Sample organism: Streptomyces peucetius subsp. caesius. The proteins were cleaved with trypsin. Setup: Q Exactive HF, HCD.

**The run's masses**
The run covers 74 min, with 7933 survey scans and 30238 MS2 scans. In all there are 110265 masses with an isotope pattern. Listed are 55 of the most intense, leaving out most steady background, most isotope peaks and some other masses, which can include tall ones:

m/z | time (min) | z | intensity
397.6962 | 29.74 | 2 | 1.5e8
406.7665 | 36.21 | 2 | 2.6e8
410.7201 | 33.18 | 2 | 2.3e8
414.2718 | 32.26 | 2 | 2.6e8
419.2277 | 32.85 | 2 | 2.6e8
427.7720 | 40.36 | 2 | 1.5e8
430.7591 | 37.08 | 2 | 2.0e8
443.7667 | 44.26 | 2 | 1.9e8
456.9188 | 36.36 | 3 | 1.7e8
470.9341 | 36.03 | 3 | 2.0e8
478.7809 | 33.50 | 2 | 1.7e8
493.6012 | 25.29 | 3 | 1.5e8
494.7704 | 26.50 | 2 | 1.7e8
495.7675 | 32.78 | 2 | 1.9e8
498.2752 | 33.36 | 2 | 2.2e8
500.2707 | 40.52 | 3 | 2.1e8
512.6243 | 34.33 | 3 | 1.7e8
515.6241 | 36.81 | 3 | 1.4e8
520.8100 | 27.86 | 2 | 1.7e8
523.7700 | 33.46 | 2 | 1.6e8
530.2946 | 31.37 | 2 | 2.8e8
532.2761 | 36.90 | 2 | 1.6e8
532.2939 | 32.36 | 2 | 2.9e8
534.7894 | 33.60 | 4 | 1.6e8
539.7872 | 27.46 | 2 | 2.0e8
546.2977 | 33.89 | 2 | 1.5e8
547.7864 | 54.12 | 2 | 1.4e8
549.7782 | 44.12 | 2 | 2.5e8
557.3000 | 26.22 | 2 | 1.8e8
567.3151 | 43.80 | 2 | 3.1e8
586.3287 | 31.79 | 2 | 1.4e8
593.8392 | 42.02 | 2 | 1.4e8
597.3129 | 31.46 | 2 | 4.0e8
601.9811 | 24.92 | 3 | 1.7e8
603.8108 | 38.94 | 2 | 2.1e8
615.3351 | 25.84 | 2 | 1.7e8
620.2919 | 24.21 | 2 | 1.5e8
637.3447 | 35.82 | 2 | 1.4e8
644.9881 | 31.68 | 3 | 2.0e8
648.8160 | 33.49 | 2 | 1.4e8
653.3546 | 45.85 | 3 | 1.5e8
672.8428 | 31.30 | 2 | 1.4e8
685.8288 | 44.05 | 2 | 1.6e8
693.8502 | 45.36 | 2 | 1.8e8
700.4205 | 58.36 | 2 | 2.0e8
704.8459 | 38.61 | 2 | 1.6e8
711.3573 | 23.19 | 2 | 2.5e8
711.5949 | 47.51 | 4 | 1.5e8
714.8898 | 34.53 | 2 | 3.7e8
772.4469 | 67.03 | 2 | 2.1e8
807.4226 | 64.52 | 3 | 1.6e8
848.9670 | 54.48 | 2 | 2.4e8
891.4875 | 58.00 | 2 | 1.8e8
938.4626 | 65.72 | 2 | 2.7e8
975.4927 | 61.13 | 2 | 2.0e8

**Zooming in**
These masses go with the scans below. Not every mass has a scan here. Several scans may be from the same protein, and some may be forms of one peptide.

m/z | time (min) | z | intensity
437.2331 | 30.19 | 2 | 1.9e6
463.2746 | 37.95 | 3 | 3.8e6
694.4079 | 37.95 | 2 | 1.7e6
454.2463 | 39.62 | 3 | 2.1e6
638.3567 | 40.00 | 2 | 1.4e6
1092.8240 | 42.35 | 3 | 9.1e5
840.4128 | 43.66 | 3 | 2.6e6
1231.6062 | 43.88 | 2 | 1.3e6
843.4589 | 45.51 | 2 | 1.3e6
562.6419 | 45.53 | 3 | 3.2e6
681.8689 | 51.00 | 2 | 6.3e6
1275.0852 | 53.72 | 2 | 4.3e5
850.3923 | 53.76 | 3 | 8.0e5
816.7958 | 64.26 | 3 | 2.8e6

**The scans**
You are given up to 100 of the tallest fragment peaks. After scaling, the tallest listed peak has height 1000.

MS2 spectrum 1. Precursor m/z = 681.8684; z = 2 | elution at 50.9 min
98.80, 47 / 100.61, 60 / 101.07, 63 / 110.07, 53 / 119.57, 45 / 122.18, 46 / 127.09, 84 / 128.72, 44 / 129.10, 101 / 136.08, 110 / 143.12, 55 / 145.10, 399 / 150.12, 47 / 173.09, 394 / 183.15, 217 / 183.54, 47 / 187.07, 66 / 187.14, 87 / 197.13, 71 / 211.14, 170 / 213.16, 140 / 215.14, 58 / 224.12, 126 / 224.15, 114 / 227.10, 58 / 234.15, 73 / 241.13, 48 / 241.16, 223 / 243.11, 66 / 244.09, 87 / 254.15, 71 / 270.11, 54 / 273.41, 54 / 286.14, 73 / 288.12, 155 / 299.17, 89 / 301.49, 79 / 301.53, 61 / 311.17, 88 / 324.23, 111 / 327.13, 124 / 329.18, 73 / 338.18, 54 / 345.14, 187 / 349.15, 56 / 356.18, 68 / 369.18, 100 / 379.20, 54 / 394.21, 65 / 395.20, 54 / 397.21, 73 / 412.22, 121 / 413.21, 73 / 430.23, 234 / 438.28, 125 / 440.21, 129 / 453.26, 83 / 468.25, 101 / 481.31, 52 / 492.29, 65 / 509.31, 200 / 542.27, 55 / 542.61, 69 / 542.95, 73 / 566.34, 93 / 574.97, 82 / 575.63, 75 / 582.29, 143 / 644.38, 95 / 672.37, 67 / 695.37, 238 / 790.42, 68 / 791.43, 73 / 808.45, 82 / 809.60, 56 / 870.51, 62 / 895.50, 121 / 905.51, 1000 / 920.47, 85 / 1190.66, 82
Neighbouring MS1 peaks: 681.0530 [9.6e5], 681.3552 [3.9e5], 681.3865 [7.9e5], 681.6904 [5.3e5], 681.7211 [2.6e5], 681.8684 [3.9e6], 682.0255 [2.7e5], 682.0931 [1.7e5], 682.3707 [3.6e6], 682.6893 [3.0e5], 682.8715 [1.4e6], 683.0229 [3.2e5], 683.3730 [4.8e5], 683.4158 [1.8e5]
Labelled peaks:
234.15	y2 +SK
397.21	y3 +Y
468.25	y4 +A
582.29	y5 +N
695.37	y6 +L
808.45	y7 +I
905.51	y8 +P
453.26	y8++
173.09	b2 +TA
288.12	b3 +D
345.14	b4 +G
129.10	y1-H2O
379.20	y3-H2O
791.43	y7-NH3
270.11	b3-H2O
327.13	b4-H2O
440.21	b5-H2O
145.10	a2
183.15	int LP-CO
187.07	int AD
211.14	int LP
244.09	int ADG
286.14	int DGL
299.17	int LNA
324.23	int LPI
349.15	int NAY
509.31	int PILNA
672.37	int PILNAY
136.08	immonium Y
Sequence: TADGLPILNAYSK
Posterior probability: 0.99
Alternative assignments: -

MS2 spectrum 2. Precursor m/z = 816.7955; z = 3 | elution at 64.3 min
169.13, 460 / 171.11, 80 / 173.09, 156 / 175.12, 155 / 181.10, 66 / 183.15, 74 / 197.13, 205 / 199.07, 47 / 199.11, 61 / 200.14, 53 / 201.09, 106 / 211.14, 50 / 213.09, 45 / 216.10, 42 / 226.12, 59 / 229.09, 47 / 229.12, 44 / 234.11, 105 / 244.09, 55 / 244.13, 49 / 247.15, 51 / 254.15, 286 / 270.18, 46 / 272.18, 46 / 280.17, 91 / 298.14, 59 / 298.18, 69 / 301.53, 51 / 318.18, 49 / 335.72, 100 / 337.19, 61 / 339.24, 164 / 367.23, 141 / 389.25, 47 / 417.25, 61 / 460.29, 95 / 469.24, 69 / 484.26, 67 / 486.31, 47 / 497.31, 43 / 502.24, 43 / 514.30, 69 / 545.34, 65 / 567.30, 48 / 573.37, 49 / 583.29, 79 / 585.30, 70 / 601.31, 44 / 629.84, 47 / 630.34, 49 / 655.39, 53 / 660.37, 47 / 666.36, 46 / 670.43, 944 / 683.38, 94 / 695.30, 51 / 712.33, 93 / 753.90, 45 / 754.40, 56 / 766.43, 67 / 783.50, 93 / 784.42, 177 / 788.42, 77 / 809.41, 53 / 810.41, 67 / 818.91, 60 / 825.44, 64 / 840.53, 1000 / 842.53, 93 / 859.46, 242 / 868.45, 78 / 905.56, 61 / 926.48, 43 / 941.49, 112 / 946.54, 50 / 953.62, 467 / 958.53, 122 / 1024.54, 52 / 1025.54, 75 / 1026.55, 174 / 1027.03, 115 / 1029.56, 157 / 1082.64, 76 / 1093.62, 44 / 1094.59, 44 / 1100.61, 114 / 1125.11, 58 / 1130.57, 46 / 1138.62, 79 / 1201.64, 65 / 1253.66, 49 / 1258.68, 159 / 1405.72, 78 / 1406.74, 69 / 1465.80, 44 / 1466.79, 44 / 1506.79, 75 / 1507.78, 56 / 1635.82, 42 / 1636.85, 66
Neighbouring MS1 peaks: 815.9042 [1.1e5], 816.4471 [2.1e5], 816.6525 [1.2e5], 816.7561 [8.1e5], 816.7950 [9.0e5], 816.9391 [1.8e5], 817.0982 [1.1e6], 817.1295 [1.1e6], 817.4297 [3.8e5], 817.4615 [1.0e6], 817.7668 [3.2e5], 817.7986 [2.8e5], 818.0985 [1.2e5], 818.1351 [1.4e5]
Labelled peaks:
175.12	y1 +R
460.29	y4 +TAL
573.37	y5 +L
670.43	y6 +P
335.72	y6++
783.50	y7 +L
840.53	y8 +G
953.62	y9 +I
1082.64	y10 +E
1125.11	y21++
200.14	b2 +KA
497.31	b5 +PTV
683.38	b6 +W
784.42	b7 +T
1025.54	b10 +PGS
1138.62	b11 +L
280.17	b3-NH3
666.36	b6-NH3
766.43	b7-H2O
298.18	int PTV
469.24	int PGSLN
484.26	int PTVW
Sequence: KAPTVWTPGSLNNEIGLPLTALR
Posterior probability: 0.99
Alternative assignments: -

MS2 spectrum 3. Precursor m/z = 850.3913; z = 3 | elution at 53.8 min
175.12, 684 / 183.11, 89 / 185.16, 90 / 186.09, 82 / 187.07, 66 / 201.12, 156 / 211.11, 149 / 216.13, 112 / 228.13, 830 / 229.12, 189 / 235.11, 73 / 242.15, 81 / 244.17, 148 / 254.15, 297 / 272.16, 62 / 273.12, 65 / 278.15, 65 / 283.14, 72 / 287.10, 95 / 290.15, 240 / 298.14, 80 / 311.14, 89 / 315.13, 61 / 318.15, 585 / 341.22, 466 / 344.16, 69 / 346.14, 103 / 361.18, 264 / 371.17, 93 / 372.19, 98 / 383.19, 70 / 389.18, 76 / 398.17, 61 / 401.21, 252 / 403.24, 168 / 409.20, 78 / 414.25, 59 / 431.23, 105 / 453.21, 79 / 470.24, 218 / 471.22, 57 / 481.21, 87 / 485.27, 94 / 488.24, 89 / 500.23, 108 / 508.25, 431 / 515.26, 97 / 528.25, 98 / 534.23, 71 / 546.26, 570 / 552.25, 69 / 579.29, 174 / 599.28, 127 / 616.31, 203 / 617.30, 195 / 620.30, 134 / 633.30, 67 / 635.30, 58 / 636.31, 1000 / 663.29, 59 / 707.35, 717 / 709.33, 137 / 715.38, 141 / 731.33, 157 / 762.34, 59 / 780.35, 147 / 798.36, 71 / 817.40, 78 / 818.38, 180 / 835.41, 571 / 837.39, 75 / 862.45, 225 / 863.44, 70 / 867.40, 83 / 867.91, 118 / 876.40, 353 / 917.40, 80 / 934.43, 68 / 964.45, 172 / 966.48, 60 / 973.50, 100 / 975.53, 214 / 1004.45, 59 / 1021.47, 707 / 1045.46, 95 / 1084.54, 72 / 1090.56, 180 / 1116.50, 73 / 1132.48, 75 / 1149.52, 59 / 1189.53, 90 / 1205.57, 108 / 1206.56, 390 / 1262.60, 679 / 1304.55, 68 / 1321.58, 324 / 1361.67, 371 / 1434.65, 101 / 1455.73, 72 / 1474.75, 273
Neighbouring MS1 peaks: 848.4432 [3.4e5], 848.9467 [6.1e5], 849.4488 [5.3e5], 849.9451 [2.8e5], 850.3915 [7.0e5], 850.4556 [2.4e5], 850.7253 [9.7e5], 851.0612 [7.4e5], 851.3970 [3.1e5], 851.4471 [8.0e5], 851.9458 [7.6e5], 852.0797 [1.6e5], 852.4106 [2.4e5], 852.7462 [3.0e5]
Labelled peaks:
175.12	y1 +R
290.15	y2 +D
361.18	y3 +A
508.25	y4 +F
579.29	y5 +A
636.31	y6 +G
707.35	y7 +A
835.41	y8 +Q
964.45	y9 +E
1021.47	y10 +G
1149.52	y11 +Q
1206.56	y12 +G
1321.58	y13 +D
1434.65	y14 +L
876.40	y17++ +PGY
272.16	b3 +ATV
635.30	b6 +ESF
798.36	b7 +Y
273.12	y2-NH3
344.16	y3-NH3
817.40	y8-H2O
818.38	y8-NH3
409.20	y8-H2O++
1004.45	y10-NH3
1189.53	y12-NH3
1304.55	y13-NH3
709.33	y14-NH3++
867.40	y17-H2O++
254.15	b3-H2O
383.19	b4-H2O
617.30	b6-H2O
780.35	b7-H2O
934.43	b9-H2O
244.17	a3
183.11	int TV-H2O
186.09	int GQ
187.07	int GE
201.12	int TV
211.11	int VE-H2O
229.12	int VE
235.11	int SF
283.14	int FY-CO
311.14	int FY
315.13	int QGE
318.15	int YPG
398.17	int SFY
431.23	int PGYL
481.21	int YPGY
546.26	int PGYLD
867.91	y17-H2O++ iso1
Sequence: ATVESFYPGYLDGQGEQAGAFADR
Posterior probability: 0.99
Alternative assignments: -

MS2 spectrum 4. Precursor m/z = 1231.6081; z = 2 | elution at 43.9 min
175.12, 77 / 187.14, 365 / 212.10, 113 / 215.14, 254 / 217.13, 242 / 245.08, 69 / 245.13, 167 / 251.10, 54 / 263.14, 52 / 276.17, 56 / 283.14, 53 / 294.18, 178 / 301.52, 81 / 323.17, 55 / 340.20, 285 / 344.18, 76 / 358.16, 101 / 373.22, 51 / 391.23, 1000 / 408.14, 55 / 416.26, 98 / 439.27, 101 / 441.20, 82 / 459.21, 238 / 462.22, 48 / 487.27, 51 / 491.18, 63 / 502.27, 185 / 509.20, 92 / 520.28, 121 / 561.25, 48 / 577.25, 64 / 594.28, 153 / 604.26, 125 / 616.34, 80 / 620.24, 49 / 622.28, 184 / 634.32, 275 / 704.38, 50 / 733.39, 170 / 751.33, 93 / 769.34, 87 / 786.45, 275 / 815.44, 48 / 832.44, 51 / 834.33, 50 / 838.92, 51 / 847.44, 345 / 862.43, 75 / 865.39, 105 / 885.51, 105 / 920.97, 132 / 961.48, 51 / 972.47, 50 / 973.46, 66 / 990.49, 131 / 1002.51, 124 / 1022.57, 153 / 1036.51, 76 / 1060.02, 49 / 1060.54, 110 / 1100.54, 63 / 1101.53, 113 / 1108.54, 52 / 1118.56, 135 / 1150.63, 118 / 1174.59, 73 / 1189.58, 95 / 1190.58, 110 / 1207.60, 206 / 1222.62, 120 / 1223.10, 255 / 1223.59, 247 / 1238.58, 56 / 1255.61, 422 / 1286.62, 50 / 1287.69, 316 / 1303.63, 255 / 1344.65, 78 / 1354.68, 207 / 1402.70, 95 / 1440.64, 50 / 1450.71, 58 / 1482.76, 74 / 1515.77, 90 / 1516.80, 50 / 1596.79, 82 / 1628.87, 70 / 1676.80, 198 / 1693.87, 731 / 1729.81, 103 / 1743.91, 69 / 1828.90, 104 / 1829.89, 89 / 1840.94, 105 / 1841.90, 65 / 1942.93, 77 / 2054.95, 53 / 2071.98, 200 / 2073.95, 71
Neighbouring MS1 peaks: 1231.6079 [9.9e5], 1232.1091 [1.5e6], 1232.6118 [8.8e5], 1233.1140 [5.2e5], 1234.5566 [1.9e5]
Labelled peaks:
294.18	y2 +FK
391.23	y3 +P
520.28	y4 +E
634.32	y5 +N
733.39	y6 +V
862.43	y7 +E
990.49	y8 +Q
1118.56	y9 +Q
1255.61	y10 +H
1354.68	y11 +V
1482.76	y12 +K
1596.79	y13 +N
1693.87	y14 +P
847.44	y14++
1840.94	y15 +F
920.97	y15++
1002.51	y16++ +Y
1060.02	y17++ +D
215.14	b2 +TL
344.18	b3 +E
459.21	b4 +D
622.28	b5 +Y
769.34	b6 +F
1108.54	b9 +PNK
1207.60	b10 +V
1344.65	b11 +H
1729.81	b14 +QQE
1828.90	b15 +V
1942.93	b16 +N
2071.98	b17 +E
1036.51	b17++
276.17	y2-H2O
373.22	y3-H2O
502.27	y4-H2O
972.47	y8-H2O
973.46	y8-NH3
1100.54	y9-H2O
1101.53	y9-NH3
1238.58	y10-NH3
838.92	y14-NH3++
441.20	b4-H2O
604.26	b5-H2O
751.33	b6-H2O
1189.58	b10-H2O
1190.58	b10-NH3
2054.95	b17-NH3
187.14	a2
594.28	a5
1222.62	p-H2O++
1223.10	p-NH3++
212.10	int PN
217.13	int FP-CO
245.08	int ED
245.13	int FP
340.20	int PNK
358.16	int LED
408.14	int EDY
439.27	int PNKV
487.27	int FPNK
704.38	int PNKVHQ
Sequence: TLEDYFPNKVHQQEVNEPFK
Posterior probability: 0.99
Alternative assignments: -
From: Small ribosomal subunit protein uS9 (rpsI, A0ABY6IA84)

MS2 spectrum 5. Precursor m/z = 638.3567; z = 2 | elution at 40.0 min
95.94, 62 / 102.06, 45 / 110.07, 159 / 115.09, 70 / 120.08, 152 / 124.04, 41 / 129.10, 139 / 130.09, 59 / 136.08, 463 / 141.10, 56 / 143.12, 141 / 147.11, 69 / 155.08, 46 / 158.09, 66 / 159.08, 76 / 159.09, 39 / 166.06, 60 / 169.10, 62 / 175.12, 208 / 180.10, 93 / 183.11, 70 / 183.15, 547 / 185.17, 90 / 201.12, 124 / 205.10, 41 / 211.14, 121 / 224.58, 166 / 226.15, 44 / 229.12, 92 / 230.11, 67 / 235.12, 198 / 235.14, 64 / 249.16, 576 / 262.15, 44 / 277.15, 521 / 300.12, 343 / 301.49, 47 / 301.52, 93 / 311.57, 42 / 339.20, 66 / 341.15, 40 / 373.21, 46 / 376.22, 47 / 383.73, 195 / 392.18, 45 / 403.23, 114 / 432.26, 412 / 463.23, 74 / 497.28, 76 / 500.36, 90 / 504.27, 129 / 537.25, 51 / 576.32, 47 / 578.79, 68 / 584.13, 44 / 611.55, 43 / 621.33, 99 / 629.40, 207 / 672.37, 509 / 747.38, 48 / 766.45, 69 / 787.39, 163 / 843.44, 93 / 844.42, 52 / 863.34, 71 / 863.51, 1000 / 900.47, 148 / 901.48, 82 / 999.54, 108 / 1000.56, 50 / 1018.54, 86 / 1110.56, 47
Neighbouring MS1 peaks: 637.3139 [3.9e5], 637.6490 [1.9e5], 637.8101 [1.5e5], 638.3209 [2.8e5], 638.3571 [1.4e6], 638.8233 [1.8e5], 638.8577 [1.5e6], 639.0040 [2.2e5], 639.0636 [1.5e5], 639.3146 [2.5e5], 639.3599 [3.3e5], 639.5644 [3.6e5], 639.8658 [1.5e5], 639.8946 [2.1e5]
Labelled peaks:
147.11	y1 +K
403.23	y4 +GQA
504.27	y5 +T
672.37	y7 +PA
787.39	y8 +D
900.47	y9 +L
999.54	y10 +V
277.15	b2 +LY
376.22	b3 +V
129.10	y1-H2O
130.09	y1-NH3
201.12	y2-NH3
249.16	a2
230.11	int ATG
136.08	immonium Y
Sequence: LYVLDPATGQAK
Posterior probability: 0.85
Alternative assignments: other, 0.15

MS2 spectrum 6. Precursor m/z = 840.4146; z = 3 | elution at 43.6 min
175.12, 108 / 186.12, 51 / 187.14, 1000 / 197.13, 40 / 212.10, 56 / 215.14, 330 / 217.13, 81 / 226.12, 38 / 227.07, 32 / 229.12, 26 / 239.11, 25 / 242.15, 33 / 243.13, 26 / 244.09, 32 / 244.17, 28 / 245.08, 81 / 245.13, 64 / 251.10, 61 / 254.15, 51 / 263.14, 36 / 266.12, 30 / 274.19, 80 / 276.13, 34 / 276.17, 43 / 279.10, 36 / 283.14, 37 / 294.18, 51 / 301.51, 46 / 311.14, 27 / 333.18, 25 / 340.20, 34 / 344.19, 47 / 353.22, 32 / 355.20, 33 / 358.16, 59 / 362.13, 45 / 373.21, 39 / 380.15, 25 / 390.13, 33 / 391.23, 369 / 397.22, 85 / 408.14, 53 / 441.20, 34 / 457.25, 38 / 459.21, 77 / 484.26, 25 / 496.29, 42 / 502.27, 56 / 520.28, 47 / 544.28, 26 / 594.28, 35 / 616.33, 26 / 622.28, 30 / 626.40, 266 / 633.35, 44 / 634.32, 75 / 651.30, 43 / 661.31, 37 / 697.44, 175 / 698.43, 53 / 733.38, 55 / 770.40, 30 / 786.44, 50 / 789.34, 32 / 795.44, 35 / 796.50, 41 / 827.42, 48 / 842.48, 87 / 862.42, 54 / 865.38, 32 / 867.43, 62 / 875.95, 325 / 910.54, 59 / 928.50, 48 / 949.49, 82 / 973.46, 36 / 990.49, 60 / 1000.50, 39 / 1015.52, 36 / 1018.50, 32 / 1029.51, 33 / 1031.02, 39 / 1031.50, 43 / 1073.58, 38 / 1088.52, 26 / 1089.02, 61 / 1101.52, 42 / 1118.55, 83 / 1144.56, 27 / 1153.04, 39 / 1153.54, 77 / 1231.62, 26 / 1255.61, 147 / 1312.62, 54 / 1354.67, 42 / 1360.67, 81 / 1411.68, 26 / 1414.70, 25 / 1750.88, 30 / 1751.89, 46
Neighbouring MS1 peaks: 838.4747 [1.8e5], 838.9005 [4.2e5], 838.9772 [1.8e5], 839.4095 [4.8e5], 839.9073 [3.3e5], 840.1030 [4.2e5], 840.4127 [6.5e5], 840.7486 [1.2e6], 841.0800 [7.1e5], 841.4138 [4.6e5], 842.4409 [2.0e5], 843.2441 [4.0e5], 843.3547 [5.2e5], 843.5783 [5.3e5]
Compared with scan 4, the neutral mass is about 57.02 Da heavier. The peaks in common include scan 4's y4, y5, y6, y7, y8, y9, y10 and y11. Moved by the same mass, divided by the ion's charge: that scan's y14 to 1750.88, y14++ to 875.95, y15++ to 949.49, y16++ to 1031.02, y17++ to 1088.52.
Labelled peaks:
294.18	y2 +FK
391.23	y3 +P
520.28	y4 +E
634.32	y5 +N
733.38	y6 +V
862.42	y7 +E
990.49	y8 +Q
1118.55	y9 +Q
1255.61	y10 +H
1354.67	y11 +V
770.40	y12++ +K[Carbamidomethyl]
827.42	y13++ +N
1750.88	y14 +P
875.95	y14++
949.49	y15++ +F
1031.02	y16++ +Y
1088.52	y17++ +D
1153.04	y18++ +E
215.14	b2 +TL
344.19	b3 +E
459.21	b4 +D
622.28	b5 +Y
276.17	y2-H2O
502.27	y4-H2O
973.46	y8-NH3
1101.52	y9-NH3
867.43	y14-NH3++
1144.56	y18-NH3++
197.13	b2-H2O
441.20	b4-H2O
187.14	a2
594.28	a5
212.10	int PN
217.13	int FP-CO
227.07	int ED-H2O
229.12	int EV
243.13	int LE
244.09	int NE
245.08	int ED
245.13	int FP
251.10	int DY-CO
266.12	int HQ
279.10	int DY
283.14	int YF-CO
311.14	int YF
358.16	int LED
390.13	int EDY-H2O
397.22	int PNK[Carbamidomethyl]
408.14	int EDY
496.29	int PNK[Carbamidomethyl]V
633.35	int PNK[Carbamidomethyl]VH
1089.02	y17++ iso1
1153.54	y18++ iso1
1751.89	y14 iso1
Sequence: TLEDYFPNK[Carbamidomethyl]VHQQEVNEPFK
Posterior probability: 0.70
Alternative assignments: TLEDYFPNKVH[Carbamidomethyl]QQEVNEPFK, 0.05; other, 0.25
The site of the modification is ambiguous.
From: Small ribosomal subunit protein uS9 (rpsI, A0ABY6IA84), if the peptide is right

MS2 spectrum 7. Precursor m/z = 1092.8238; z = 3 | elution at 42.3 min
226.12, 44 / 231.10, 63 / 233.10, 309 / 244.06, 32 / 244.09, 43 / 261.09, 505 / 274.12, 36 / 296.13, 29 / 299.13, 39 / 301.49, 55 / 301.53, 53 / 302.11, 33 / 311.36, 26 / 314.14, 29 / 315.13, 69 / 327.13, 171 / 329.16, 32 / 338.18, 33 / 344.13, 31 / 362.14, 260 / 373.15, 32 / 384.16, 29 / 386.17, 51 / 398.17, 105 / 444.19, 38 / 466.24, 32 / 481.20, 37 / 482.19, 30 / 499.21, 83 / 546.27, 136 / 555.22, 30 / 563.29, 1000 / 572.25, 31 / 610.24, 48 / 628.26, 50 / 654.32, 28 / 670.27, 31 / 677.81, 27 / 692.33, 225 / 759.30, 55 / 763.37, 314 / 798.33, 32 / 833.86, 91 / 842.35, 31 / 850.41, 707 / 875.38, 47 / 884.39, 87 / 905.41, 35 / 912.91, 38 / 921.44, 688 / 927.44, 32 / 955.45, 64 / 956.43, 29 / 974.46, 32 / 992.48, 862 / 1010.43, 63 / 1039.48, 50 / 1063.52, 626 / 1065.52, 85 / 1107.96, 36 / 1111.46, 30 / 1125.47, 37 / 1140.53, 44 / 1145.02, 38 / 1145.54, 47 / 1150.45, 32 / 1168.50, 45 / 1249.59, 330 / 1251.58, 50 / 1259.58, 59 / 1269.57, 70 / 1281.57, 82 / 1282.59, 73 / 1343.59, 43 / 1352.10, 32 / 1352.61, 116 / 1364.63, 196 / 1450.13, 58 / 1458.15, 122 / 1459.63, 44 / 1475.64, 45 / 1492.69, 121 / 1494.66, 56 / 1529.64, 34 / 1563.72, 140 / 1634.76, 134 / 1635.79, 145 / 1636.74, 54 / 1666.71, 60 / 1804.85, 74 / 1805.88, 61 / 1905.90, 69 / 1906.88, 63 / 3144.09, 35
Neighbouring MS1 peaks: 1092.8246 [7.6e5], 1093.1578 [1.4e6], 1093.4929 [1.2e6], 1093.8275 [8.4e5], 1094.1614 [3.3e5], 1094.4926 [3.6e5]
Labelled peaks:
338.18	y2 +YR
466.24	y3 +Q
563.29	y4 +P
692.33	y5 +E
763.37	y6 +A
850.41	y7 +S
921.44	y8 +A
992.48	y9 +A
1063.52	y10 +A
1249.59	y11 +W
1364.63	y12 +D
1492.69	y13 +Q
1563.72	y14 +A
1634.76	y15 +A
1804.85	y17 +GI
1905.90	y18 +T
1259.58	y24++
1458.15	y28++
261.09	b2 +ME
362.14	b3 +T
759.30	b7
546.27	y4-NH3
974.46	y9-H2O
344.13	b3-H2O
884.39	b18-NH3++
233.10	a2
226.12	int PQ
231.10	int ET
244.09	int QD
274.12	int DW-CO
296.13	int TPD-H2O
302.11	int DW
314.14	int TPD
315.13	int AQD
327.13	int PDN
329.16	int WAA
373.15	int DWA
386.17	int AAQD
398.17	int PDNA
444.19	int DWAA
499.21	int PDNAT
628.26	int PDNATE
Sequence: METPDNATESTGHTGIAAQDWAAASAEPQYR
Posterior probability: 0.99
Alternative assignments: -

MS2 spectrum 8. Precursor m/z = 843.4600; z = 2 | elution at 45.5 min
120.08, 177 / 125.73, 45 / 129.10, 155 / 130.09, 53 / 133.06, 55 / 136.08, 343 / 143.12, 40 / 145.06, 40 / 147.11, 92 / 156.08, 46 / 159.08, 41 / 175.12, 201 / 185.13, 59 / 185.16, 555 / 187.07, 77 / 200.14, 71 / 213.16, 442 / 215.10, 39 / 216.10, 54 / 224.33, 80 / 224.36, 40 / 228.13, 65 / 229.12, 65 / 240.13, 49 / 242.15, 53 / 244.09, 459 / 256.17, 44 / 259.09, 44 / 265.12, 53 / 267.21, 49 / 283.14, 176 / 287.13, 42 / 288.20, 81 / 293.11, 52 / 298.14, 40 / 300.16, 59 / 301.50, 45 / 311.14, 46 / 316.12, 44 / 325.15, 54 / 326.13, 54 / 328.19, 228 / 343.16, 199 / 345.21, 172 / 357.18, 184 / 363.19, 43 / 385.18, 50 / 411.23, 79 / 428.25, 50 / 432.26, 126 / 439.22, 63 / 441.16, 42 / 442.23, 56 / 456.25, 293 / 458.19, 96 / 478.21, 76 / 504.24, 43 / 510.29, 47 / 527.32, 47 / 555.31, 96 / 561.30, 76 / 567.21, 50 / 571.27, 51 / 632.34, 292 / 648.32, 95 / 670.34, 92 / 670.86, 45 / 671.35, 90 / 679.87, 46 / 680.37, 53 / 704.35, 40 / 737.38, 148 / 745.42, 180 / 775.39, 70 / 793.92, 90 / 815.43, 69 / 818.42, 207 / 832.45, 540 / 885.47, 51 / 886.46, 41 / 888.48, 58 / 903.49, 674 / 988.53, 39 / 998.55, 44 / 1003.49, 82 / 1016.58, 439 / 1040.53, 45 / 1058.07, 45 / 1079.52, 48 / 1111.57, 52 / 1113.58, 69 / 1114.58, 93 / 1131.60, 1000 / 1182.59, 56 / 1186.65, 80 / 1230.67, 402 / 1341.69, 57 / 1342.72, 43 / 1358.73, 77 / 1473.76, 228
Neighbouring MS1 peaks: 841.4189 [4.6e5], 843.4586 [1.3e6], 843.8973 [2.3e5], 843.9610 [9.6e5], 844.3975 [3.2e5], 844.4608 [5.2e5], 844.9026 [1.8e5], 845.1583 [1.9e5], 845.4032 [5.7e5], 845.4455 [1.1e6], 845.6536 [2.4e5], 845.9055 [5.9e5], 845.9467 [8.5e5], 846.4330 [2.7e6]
Labelled peaks:
147.11	y1 +K
432.26	y3 +RE
561.30	y4 +E
632.34	y5 +A
745.42	y6 +I
832.45	y7 +S
903.49	y8 +A
1016.58	y9 +L
1131.60	y10 +D
1230.67	y11 +V
1358.73	y12 +Q
679.87	y12++
1473.76	y13 +D
737.38	y13++
793.92	y14++ +L
213.16	b2 +VL
328.19	b3 +D
456.25	b4 +Q
555.31	b5 +V
670.34	b6 +D
129.10	y1-H2O
130.09	y1-NH3
815.43	y7-NH3
885.47	y8-H2O
886.46	y8-NH3
1113.58	y10-H2O
1114.58	y10-NH3
1341.69	y12-NH3
670.86	y12-H2O++
671.35	y12-NH3++
439.22	b4-NH3
185.16	a2
428.25	a4
527.32	a5
159.08	int AS
185.13	int LA
200.14	int QV-CO
215.10	int VD
216.10	int DQ-CO
228.13	int QV
229.12	int LD
244.09	int DQ
300.16	int DLA
343.16	int DQV
357.18	int LDQ
458.19	int DQVD
680.37	y12++ iso1
Sequence: VLDQVDLASIAEREK
Posterior probability: 0.99
Alternative assignments: -

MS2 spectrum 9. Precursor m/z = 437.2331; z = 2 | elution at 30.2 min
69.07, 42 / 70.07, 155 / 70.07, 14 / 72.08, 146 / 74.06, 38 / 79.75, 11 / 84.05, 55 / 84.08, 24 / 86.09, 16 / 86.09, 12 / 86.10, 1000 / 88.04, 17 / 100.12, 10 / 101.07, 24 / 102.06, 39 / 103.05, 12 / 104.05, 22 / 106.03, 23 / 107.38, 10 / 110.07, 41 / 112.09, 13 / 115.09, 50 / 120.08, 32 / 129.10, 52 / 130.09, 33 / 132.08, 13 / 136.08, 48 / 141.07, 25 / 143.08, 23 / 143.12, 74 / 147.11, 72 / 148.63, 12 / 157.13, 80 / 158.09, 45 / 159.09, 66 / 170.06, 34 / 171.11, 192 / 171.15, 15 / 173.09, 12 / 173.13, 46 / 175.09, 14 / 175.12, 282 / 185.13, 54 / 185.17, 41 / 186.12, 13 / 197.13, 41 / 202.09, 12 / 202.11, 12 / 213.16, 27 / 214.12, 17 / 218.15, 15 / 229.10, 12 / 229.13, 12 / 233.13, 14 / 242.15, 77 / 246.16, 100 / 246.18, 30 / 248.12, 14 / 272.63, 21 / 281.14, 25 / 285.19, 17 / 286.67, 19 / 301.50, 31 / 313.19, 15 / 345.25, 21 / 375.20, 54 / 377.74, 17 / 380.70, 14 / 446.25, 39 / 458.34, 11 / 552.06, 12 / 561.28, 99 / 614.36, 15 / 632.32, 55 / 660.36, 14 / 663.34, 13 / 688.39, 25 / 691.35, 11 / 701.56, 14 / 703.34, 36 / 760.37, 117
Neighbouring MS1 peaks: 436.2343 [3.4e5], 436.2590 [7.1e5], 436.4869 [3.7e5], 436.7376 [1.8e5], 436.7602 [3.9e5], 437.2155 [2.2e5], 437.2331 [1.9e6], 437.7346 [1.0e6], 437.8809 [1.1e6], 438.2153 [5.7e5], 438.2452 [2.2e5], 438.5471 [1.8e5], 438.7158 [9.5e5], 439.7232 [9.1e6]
Labelled peaks:
175.12	y1 +R
246.16	y2 +A
375.20	y3 +E
561.28	y4 +W
281.14	y4++
632.32	y5 +A
760.37	y7 +GA
171.11	b2 +IG
242.15	b3 +A
313.19	b4 +A
158.09	y1-NH3
229.13	y2-NH3
272.63	y4-NH3++
143.12	a2
285.19	a4
115.09	int AA-CO
143.08	int AA
84.05	immonium E-H2O
86.10	immonium L/I
102.06	immonium E
112.09	immonium R-NH3
159.09	immonium W
Sequence: IGAAWEAR
Posterior probability: 0.99
Alternative assignments: -

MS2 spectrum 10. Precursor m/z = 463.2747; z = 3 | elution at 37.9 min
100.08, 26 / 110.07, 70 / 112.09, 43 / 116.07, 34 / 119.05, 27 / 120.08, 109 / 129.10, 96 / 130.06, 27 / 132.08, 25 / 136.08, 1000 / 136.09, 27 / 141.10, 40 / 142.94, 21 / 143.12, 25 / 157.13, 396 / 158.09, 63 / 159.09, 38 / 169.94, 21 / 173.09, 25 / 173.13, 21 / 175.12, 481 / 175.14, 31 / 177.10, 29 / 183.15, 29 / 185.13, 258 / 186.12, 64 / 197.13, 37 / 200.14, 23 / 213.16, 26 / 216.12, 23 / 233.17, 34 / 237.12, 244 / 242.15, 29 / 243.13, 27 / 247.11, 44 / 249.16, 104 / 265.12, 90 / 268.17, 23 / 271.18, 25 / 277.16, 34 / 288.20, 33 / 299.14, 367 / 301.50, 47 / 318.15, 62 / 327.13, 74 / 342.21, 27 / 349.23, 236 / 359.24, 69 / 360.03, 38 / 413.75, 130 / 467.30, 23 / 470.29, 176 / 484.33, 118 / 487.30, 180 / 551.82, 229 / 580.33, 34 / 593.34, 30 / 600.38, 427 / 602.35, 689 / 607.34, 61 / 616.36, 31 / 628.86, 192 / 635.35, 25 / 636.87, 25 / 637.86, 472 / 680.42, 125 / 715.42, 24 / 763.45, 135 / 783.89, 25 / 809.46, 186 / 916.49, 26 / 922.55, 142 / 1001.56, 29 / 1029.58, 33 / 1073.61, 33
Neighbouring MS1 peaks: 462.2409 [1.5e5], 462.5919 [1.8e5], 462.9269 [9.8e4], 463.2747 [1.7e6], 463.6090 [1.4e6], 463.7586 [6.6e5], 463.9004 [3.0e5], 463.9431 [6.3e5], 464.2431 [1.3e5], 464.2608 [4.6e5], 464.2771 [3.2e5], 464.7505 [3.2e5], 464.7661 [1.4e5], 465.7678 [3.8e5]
Labelled peaks:
175.12	y1 +R
288.20	y2 +L
484.33	y4 +PV
349.23	y6++ +GR
413.75	y7++ +E
470.29	y8++ +L
551.82	y9++ +Y
602.35	y10++ +T
637.86	y11++ +A
185.13	b2 +IA
607.34	b11++
158.09	y1-NH3
271.18	y2-NH3
467.30	y4-NH3
680.42	y6-NH3
809.46	y7-NH3
922.55	y8-NH3
593.34	y10-H2O++
628.86	y11-H2O++
268.17	b3-H2O
157.13	a2
173.09	int AT
197.13	int PV
213.16	int VL
237.12	int TY-CO
243.13	int LE
247.11	int TY-H2O
249.16	int YL-CO
265.12	int TY
277.16	int YL
112.09	immonium R-NH3
136.08	immonium Y
Sequence: IATYLEGRPVLR
Posterior probability: 0.99
Alternative assignments: -

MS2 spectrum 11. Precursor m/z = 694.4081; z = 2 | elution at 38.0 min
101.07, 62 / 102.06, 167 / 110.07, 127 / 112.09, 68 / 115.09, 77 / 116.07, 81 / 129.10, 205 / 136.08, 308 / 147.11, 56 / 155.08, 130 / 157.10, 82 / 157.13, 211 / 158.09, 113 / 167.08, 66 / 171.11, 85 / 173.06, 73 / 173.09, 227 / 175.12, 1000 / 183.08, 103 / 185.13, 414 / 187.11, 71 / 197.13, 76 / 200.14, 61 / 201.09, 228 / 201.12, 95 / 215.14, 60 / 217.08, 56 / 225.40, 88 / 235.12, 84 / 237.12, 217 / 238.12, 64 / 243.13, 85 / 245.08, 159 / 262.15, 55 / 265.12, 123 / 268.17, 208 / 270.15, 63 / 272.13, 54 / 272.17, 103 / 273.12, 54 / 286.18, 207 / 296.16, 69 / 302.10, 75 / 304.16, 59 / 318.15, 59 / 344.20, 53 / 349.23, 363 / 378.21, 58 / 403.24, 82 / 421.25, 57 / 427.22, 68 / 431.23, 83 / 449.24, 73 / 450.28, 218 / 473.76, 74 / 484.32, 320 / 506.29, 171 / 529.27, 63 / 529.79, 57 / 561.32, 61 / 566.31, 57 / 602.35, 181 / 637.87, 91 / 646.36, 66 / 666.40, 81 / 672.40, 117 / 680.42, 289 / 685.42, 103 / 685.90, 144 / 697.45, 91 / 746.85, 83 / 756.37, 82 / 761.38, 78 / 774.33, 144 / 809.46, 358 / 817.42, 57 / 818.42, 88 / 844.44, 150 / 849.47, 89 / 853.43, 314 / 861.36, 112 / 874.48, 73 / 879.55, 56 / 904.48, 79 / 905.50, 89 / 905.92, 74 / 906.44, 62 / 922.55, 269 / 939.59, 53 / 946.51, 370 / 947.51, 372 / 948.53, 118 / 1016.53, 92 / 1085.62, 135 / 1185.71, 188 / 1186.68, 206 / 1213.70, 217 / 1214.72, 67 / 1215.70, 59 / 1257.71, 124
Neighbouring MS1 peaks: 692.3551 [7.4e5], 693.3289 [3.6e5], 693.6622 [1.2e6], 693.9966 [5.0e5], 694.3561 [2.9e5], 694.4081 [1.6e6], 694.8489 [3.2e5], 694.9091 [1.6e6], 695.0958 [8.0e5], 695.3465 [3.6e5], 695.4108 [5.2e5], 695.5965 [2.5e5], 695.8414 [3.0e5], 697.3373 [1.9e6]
Same neutral mass as scan 10, at another charge and at about the same time. Shared peaks include scan 10's b2, y1, y4, y6++, y10++ and y11++.
Labelled peaks:
175.12	y1 +R
484.32	y4 +PVL
697.45	y6 +GR
349.23	y6++
939.59	y8 +LE
602.35	y10++ +TY
637.87	y11++ +A
185.13	b2 +IA
286.18	b3 +T
449.24	b4 +Y
904.48	b8
1213.70	b11 +PVL
158.09	y1-NH3
680.42	y6-NH3
809.46	y7-NH3
922.55	y8-NH3
1085.62	y9-NH3
1257.71	y11-NH3
268.17	b3-H2O
431.23	b4-H2O
157.13	a2
421.25	a4
1185.71	a11
685.90	p-NH3++
155.08	int AT-H2O
173.09	int AT
197.13	int PV
215.14	int LE-CO
237.12	int TY-CO
243.13	int LE
265.12	int TY
378.21	int TYL
102.06	immonium E
112.09	immonium R-NH3
136.08	immonium Y
Sequence: IATYLEGRPVLR
Posterior probability: 0.99
Alternative assignments: -

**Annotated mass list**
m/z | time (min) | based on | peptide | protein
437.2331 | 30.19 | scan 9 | IGAAWEAR | -
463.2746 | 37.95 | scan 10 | IATYLEGRPVLR | -
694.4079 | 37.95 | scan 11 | IATYLEGRPVLR | -
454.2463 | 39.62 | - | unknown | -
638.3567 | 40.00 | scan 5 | LYVLDPATGQAK | -
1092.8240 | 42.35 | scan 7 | METPDNATESTGHTGIAAQDWAAASAEPQYR | -
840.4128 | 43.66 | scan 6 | TLEDYFPNK[Carbamidomethyl]VHQQEVNEPFK (uncertain) | rpsI, if the peptide is right
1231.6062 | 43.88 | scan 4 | TLEDYFPNKVHQQEVNEPFK | rpsI
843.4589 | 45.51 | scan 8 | VLDQVDLASIAEREK | -
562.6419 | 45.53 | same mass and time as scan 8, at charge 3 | VLDQVDLASIAEREK | -
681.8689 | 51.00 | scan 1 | TADGLPILNAYSK | -
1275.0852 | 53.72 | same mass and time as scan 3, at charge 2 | ATVESFYPGYLDGQGEQAGAFADR | -
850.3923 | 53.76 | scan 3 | ATVESFYPGYLDGQGEQAGAFADR | -
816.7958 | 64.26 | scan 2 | KAPTVWTPGSLNNEIGLPLTALR | -